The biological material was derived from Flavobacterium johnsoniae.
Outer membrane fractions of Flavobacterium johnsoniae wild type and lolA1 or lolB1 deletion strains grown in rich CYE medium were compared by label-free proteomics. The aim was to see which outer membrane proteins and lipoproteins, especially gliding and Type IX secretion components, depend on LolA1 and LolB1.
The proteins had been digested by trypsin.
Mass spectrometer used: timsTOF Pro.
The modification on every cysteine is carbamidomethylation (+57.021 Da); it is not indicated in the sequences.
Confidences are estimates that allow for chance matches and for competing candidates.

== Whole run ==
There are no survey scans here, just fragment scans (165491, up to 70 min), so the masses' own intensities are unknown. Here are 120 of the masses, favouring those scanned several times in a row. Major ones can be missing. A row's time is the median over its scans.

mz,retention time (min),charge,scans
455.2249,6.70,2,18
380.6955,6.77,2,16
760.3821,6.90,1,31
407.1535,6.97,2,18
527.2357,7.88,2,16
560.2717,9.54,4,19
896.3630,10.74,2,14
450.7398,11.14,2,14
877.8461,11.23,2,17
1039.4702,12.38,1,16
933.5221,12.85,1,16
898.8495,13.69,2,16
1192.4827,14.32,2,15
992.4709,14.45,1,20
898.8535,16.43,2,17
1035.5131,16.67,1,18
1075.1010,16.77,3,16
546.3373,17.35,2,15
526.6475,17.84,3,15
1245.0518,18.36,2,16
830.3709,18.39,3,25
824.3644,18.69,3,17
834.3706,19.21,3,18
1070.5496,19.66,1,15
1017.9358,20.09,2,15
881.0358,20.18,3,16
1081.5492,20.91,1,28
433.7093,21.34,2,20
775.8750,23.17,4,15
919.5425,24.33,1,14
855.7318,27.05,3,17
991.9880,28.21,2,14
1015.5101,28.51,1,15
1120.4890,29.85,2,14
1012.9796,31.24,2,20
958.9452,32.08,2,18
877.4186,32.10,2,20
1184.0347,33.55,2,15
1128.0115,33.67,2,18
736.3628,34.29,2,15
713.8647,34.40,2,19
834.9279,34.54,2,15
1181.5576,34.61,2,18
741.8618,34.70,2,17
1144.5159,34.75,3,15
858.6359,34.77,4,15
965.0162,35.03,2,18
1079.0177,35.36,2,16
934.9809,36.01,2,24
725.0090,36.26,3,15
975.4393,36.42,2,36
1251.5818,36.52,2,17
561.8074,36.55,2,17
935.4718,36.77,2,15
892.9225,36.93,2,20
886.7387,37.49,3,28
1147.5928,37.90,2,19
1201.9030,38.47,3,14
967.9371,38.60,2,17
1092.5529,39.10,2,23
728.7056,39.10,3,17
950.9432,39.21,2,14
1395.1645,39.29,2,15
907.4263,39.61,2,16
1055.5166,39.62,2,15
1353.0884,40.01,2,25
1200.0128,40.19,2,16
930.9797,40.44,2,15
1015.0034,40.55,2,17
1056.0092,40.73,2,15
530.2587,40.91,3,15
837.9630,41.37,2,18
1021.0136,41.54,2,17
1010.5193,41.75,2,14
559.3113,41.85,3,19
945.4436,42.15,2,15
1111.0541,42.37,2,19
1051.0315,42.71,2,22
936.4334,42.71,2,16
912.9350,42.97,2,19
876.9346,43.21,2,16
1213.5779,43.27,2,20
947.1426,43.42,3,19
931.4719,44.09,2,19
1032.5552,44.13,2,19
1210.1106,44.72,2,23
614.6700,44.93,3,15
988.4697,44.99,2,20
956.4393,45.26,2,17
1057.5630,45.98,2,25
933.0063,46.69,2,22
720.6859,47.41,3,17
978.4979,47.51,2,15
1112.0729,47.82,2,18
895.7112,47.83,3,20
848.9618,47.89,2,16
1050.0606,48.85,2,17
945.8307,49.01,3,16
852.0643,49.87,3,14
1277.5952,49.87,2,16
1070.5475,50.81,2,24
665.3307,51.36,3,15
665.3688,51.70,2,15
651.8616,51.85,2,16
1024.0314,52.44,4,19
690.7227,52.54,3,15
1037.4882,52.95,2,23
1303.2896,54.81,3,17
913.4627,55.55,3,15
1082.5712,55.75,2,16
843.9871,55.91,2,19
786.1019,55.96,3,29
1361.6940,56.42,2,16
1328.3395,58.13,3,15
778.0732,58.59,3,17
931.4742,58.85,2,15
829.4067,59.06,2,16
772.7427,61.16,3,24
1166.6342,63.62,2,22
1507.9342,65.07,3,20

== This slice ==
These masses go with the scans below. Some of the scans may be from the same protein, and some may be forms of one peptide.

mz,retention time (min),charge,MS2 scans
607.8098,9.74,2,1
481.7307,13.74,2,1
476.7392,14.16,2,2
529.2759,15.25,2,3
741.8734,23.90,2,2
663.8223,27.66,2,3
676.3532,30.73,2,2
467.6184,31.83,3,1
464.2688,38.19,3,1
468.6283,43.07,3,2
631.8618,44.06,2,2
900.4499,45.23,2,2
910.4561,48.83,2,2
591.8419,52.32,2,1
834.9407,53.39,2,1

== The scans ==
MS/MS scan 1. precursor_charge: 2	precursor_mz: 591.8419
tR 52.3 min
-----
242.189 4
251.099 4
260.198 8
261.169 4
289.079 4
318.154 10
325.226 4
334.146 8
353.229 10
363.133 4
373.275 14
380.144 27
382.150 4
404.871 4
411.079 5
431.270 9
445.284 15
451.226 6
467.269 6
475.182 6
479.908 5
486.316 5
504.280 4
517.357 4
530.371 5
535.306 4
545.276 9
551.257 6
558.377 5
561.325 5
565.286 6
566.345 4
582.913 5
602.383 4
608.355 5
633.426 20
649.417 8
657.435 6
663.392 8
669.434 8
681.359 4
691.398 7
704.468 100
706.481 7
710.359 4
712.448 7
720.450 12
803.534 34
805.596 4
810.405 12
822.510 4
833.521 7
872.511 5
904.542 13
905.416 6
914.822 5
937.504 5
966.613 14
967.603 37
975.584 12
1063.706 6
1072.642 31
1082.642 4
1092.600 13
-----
Explained peaks:
260.198 → y2 +LK
373.275 → y3 +I
633.426 → y5 +FL
704.468 → y6 +A
803.534 → y7 +V
966.613 → y8 +Y
380.144 → b3 +TDY
810.405 → b7
Best candidate: TDYVAFLILK, 99%

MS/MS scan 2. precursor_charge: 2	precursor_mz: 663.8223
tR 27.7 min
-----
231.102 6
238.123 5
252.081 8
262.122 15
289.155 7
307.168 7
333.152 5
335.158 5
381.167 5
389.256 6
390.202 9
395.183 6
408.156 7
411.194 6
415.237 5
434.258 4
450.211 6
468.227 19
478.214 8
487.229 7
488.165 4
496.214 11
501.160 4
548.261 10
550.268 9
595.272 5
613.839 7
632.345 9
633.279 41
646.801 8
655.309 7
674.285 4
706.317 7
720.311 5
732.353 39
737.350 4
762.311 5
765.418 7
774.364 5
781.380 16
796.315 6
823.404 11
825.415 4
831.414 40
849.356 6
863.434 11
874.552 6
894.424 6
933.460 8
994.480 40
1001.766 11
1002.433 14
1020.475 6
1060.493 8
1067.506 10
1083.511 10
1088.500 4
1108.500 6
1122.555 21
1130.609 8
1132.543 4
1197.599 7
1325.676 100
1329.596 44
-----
Explained peaks:
390.202 → y3 +DQK
633.279 → y5 +NE
732.353 → y6 +V
831.414 → y7 +V
994.480 → y8 +Y
1122.555 → y10 +GA
262.122 → b3 +GFG
333.152 → b4 +A
496.214 → b5 +Y
478.214 → b5-18
655.309 → precursor-17^2
Best candidate: GFGAYVVNEDQK, 99%

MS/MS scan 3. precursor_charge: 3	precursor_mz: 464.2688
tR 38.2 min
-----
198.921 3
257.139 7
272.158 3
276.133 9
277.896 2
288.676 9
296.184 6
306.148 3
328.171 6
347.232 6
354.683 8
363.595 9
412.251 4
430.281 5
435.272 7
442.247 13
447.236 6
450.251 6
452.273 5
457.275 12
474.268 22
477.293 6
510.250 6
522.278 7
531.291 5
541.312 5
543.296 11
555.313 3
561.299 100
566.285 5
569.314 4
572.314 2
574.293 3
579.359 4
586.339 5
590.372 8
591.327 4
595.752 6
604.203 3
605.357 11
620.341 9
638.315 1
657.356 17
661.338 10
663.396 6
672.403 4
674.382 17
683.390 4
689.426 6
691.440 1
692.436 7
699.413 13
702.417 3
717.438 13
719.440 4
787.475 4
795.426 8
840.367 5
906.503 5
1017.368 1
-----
Explained peaks:
474.268 → y4
561.299 → y5 +S
674.382 → y6 +I
787.475 → y7 +L
457.275 → b4
717.438 → b6 +FL
543.296 → y5-18
657.356 → y6-17
586.339 → b5-18
699.413 → b6-18
Best candidate: KSQLFLISEAVR, 90%

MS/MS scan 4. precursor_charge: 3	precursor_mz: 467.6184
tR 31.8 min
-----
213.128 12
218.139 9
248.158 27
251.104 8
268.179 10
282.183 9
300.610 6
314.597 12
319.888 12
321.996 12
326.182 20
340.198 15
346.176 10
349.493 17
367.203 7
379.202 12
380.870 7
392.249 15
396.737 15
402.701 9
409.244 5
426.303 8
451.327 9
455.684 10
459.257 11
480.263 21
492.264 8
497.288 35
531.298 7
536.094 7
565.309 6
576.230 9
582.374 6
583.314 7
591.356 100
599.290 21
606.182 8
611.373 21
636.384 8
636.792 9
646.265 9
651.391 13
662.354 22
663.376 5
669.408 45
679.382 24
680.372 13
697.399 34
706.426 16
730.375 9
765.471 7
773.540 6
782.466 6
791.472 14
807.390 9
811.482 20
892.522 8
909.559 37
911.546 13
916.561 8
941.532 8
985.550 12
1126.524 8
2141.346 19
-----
Explained peaks:
248.158 → y2 +TK
379.202 → y3 +M
591.356 → y5 +VI
791.472 → y7 +SI
497.288 → b4
697.399 → b6 +LS
909.559 → b8 +IV
268.179 → b2-17
480.263 → b4-17
679.382 → b6-18
680.372 → b6-17
340.198 → b6-18^2
396.737 → b7-18^2
892.522 → b8-17
669.408 → a6
Best candidate: KRPDLSIVIMTK, 99%

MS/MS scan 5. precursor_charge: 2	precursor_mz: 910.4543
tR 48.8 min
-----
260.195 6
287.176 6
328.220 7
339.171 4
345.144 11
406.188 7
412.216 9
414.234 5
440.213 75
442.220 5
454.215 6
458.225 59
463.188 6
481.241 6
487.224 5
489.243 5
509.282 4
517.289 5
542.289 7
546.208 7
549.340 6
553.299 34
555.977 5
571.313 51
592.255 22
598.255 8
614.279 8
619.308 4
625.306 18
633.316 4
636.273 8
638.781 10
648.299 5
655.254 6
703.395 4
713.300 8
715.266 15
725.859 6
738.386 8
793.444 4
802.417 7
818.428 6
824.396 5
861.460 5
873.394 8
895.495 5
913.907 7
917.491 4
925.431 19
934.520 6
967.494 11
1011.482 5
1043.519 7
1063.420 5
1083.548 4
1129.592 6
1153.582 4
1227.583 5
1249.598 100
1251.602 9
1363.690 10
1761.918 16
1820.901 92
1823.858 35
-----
Explained peaks:
406.188 → y3 +CAR
592.255 → y5 +GE
925.431 → y8 +YAV
1249.598 → y11 +PNL
625.306 → y11^2
738.386 → y13^2 +II
345.144 → b4
458.225 → b5 +I
571.313 → b6 +I
895.495 → b9 +PNL
1129.592 → b11 +YA
454.215 → y8-18^2
440.213 → b5-18
553.299 → b6-18
Best candidate: N(deam)GATIIPNLYAVGECAR, 85%

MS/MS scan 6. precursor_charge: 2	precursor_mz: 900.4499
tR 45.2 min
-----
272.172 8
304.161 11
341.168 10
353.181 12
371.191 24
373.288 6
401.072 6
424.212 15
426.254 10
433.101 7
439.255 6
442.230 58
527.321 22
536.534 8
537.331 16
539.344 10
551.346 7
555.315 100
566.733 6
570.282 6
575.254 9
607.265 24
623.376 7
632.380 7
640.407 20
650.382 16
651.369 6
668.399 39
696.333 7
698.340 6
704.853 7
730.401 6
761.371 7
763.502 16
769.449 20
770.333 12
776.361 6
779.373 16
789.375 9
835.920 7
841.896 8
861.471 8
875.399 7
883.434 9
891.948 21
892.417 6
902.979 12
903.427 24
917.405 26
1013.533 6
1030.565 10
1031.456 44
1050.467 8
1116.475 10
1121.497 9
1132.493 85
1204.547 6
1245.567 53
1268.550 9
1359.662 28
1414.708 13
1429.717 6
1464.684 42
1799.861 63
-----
Explained peaks:
304.161 → y2 +ER
607.265 → y5 +SSE
770.333 → y6 +Y
917.405 → y7 +F
1031.456 → y8 +N
1132.493 → y9 +T
1245.567 → y10 +I
1429.717 → y12 +AL
779.373 → y13^2 +Q
835.920 → y14^2 +I
371.191 → b3 +EIQ
442.230 → b4 +A
555.315 → b5 +L
668.399 → b6 +I
769.449 → b7 +T
1030.565 → b9 +NF
353.181 → b3-18
424.212 → b4-18
650.382 → b6-18
651.369 → b6-17
1013.533 → b9-17
527.321 → a5
640.407 → a6
891.948 → precursor-17^2
Best candidate: EIQALITNFYSSEER, 99%

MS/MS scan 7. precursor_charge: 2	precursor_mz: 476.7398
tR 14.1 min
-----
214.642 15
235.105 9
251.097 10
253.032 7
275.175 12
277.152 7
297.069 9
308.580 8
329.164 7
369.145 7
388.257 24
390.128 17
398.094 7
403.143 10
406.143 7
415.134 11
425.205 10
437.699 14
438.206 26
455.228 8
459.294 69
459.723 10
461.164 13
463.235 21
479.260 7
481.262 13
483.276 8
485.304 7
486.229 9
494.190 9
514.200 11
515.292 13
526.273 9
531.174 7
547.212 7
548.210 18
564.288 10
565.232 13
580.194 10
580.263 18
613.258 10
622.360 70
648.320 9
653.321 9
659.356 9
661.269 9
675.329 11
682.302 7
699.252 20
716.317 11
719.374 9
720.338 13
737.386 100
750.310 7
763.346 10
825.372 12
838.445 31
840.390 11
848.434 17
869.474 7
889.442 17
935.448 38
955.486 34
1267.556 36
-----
Explained peaks:
275.175 → y2 +QK
388.257 → y3 +I
459.294 → y4 +A
622.360 → y5 +Y
737.386 → y6 +D
838.445 → y7 +T
494.190 → b4
565.232 → b5 +A
719.374 → y6-18
547.212 → b5-18
Best candidate: NTDYAIQK, 99%

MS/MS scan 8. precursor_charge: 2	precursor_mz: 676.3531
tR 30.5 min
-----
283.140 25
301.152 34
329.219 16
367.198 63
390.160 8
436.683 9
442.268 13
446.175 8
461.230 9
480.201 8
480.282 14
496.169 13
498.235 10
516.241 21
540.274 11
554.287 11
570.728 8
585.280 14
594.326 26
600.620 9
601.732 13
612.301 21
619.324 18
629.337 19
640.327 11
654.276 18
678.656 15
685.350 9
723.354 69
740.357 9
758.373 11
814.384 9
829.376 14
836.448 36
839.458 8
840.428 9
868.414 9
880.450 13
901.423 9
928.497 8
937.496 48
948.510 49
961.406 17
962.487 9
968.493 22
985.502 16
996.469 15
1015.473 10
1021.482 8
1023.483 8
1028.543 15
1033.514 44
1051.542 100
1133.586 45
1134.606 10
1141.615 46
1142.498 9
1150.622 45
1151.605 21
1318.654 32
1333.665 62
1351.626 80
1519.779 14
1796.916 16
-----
Explained peaks:
367.198 → y3 +YGK
480.282 → y4 +I
594.326 → y5 +N
723.354 → y6 +E
836.448 → y7 +L
937.496 → y8 +T
1051.542 → y9 +N
1150.622 → y10 +V
619.324 → y11^2 +S
301.152 → b3 +NSV
516.241 → b5 +NT
629.337 → b6 +L
758.373 → b7 +E
985.502 → b9 +NI
1033.514 → y9-18
1133.586 → y10-17
283.140 → b3-18
498.235 → b5-18
612.301 → b6-17
740.357 → b7-18
Best candidate: NSVNTLENIYGK, 90%

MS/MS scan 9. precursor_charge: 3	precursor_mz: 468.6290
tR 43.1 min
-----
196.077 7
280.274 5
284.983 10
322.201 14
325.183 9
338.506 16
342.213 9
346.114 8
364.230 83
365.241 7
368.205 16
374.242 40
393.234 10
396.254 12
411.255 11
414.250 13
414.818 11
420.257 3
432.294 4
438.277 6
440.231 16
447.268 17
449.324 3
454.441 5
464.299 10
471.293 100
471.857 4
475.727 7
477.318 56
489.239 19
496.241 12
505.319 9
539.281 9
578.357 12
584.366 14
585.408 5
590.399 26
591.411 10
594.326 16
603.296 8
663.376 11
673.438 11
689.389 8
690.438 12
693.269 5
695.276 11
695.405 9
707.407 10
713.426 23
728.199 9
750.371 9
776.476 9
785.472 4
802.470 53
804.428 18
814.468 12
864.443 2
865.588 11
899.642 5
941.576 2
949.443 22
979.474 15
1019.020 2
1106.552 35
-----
Explained peaks:
374.242 → y3 +NIK
471.293 → y4 +P
584.366 → y5 +L
713.426 → y6 +E
814.468 → y7 +T
393.234 → y10^3 +HII
364.230 → b3 +LLH
477.318 → b4 +I
590.399 → b5 +I
695.405 → y6-18
673.438 → b6-18
802.470 → b7-18
449.324 → a4
Best candidate: LLHIITELPNIK, 99%

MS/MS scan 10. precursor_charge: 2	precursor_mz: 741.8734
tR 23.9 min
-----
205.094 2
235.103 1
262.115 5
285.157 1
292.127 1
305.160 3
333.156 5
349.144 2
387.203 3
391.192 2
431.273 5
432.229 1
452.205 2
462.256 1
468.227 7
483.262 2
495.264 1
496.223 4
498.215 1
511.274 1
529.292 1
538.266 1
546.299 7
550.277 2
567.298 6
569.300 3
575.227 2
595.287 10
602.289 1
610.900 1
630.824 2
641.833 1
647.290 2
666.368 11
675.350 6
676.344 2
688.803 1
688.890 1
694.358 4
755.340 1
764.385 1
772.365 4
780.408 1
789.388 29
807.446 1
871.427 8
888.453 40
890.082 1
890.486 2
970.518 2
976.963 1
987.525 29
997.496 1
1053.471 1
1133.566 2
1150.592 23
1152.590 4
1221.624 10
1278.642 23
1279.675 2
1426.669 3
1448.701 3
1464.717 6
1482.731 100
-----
Relative to scan 2, this peptide measures about 156.10 Da heavier. Recurring here: that scan's b3, b4 and b5. Moved by the same mass: that scan's y3 to 546.299 (y4 here), y5 to 789.388 (y6 here), y6 to 888.453 (y7 here), y7 to 987.525 (y8 here), y8 to 1150.592 (y9 here).
Explained peaks:
431.273 → y3 +QKR
546.299 → y4 +D
675.350 → y5 +E
789.388 → y6 +N
888.453 → y7 +V
987.525 → y8 +V
1150.592 → y9 +Y
1221.624 → y10 +A
1278.642 → y11 +G
205.094 → b2 +GF
262.115 → b3 +G
333.156 → b4 +A
496.223 → b5 +Y
595.287 → b6 +V
694.358 → b7 +V
772.365 → y6-17
871.427 → y7-17
1133.566 → y9-17
630.824 → y11-18^2
676.344 → b7-18
305.160 → a4
468.227 → a5
1482.731 → precursor
292.127 → int GAY
Best candidate: GFGAYVVNEDQKR, 99%

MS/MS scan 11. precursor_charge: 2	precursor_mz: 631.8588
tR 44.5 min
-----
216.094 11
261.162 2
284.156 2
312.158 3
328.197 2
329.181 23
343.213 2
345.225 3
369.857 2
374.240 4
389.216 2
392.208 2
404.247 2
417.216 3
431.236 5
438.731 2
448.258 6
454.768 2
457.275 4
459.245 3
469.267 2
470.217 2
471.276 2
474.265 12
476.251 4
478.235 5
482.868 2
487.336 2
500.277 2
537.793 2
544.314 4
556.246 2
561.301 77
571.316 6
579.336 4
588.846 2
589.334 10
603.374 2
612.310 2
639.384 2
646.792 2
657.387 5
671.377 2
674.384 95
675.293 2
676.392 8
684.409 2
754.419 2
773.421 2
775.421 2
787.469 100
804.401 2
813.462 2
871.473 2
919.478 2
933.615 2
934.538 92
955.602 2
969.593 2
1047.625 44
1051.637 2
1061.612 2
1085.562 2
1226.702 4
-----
Relative to scan 3, the neutral mass is about 128.08 Da lighter. Recurring here: scan 3's y4, y5, y6 and y7.
Explained peaks:
345.225 → y3 +AVR
474.265 → y4 +E
561.301 → y5 +S
674.384 → y6 +I
787.469 → y7 +L
934.538 → y8 +F
1047.625 → y9 +L
216.094 → b2 +SQ
329.181 → b3 +L
476.251 → b4 +F
589.334 → b5 +L
328.197 → y3-17
579.336 → y10-18^2
312.158 → b3-17
684.409 → b6-18
448.258 → a4
261.162 → int LF
389.216 → int QLF
Best candidate: SQLFLISEAVR, 99%

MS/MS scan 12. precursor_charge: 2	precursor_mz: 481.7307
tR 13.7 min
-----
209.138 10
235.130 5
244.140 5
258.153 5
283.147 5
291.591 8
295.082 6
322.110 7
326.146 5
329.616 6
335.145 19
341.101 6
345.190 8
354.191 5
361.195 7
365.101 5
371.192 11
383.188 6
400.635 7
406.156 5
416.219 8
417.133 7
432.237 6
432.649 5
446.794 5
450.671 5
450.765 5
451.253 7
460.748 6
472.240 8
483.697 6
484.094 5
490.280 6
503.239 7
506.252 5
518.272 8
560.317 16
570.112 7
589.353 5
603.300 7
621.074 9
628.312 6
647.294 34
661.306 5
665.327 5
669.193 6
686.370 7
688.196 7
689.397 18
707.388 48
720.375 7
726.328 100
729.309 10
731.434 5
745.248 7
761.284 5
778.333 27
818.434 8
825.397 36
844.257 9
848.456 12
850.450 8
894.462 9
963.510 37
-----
Explained peaks:
335.145 → y2 +CR
726.328 → y5 +YLD
825.397 → y6 +V
628.312 → b5
209.138 → a2
Best candidate: HVYLDCR, 95%

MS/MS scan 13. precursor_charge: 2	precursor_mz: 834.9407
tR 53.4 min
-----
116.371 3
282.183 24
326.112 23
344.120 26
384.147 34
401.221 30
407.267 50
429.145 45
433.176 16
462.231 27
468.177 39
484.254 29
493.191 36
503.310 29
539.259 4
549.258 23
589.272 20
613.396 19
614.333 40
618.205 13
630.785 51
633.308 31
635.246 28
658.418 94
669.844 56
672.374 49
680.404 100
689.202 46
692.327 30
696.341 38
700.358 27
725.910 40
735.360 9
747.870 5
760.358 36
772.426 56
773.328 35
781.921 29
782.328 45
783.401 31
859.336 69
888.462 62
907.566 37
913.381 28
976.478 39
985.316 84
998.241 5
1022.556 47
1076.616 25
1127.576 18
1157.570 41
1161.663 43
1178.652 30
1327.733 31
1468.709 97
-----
Explained peaks:
407.267 → y3 +FIK
680.404 → y6 +SVS
344.120 → b3 +DNN
635.246 → b6 +FGS
1161.663 → y11-17
326.112 → b3-18
618.205 → b6-17
1157.570 → b11-18
Best candidate: DNNFGSQLLSVSFIK, 90%

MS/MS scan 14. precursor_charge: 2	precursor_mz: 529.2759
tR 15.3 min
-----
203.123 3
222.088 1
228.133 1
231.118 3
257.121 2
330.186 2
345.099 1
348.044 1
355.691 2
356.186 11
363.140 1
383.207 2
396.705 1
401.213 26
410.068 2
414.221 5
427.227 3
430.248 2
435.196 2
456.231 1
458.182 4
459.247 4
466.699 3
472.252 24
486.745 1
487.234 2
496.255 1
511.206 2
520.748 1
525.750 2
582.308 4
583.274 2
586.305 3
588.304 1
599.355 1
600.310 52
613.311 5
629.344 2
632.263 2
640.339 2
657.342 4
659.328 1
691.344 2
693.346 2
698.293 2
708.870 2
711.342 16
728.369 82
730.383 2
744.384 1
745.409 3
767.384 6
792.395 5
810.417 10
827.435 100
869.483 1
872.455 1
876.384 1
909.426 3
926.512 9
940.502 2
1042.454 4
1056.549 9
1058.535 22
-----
Explained peaks:
401.213 → y3 +PER
472.252 → y4 +A
600.310 → y5 +Q
728.369 → y6 +Q
827.435 → y7 +V
414.221 → y7^2
926.512 → y8 +V
231.118 → b2 +MV
330.186 → b3 +V
586.305 → b5 +QQ
657.342 → b6 +A
383.207 → y3-18
582.308 → y5-18
583.274 → y5-17
711.342 → y6-17
810.417 → y7-17
203.123 → a2
629.344 → a6
228.133 → int VQ
427.227 → int VQQA
Best candidate: MVVQQAPER, 99%

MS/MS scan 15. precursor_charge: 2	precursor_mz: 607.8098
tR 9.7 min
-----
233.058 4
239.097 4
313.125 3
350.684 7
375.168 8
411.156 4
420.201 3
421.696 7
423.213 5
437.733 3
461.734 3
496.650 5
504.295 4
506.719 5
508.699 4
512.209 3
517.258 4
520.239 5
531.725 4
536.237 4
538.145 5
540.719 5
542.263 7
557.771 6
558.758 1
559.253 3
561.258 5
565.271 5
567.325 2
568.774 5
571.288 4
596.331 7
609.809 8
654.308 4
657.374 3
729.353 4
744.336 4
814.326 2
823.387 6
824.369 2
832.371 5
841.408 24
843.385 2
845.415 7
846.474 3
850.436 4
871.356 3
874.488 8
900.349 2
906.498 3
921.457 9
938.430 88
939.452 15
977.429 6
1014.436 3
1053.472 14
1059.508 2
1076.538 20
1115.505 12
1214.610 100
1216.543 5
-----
Explained peaks: -
Best candidate: unassigned

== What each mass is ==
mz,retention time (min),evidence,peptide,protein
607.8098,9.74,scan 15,unknown,-
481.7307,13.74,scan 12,HVYLDCR,L-aspartate oxidase (A0A1M5TTA7)
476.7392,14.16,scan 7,NTDYAIQK,L-aspartate oxidase (A0A1M5TTA7)
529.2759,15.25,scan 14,MVVQQAPER,L-aspartate oxidase (A0A1M5TTA7)
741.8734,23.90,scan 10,GFGAYVVNEDQKR,L-aspartate oxidase (A0A1M5TTA7)
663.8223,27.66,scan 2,GFGAYVVNEDQK,L-aspartate oxidase (A0A1M5TTA7)
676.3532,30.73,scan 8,NSVNTLENIYGK,Amidohydrolase peptidase family M20D (A5FB23)
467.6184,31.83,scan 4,KRPDLSIVIMTK,L-aspartate oxidase (A0A1M5TTA7)
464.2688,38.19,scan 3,KSQLFLISEAVR,L-aspartate oxidase (A0A1M5TTA7)
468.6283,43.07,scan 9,LLHIITELPNIK,L-aspartate oxidase (A0A1M5TTA7)
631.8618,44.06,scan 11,SQLFLISEAVR,L-aspartate oxidase (A0A1M5TTA7)
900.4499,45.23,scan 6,EIQALITNFYSSEER,L-aspartate oxidase (A0A1M5TTA7)
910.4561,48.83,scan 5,N(deam)GATIIPNLYAVGECAR,L-aspartate oxidase (A0A1M5TTA7)
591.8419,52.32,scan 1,TDYVAFLILK,L-aspartate oxidase (A0A1M5TTA7)
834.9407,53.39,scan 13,DNNFGSQLLSVSFIK,Amidohydrolase peptidase family M20D (A5FB23)

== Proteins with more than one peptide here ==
- Scans 1, 2, 3, 4, 5, 6, 7, 9, 10, 11, 12 and 14: 12 peptides of L-aspartate oxidase (SAMN05444388_11231, A0A1M5TTA7). These scans cover residues 25-36, 84-92, 139-150, 245-269, 301-307, 355-371, 424-433 and 435-457 of its 507 residues.
- Scans 8 and 13: 2 peptides of Amidohydrolase peptidase family M20D (Fjoh_4603, A5FB23). These scans cover residues 316-330 and 344-355 of its 427 residues.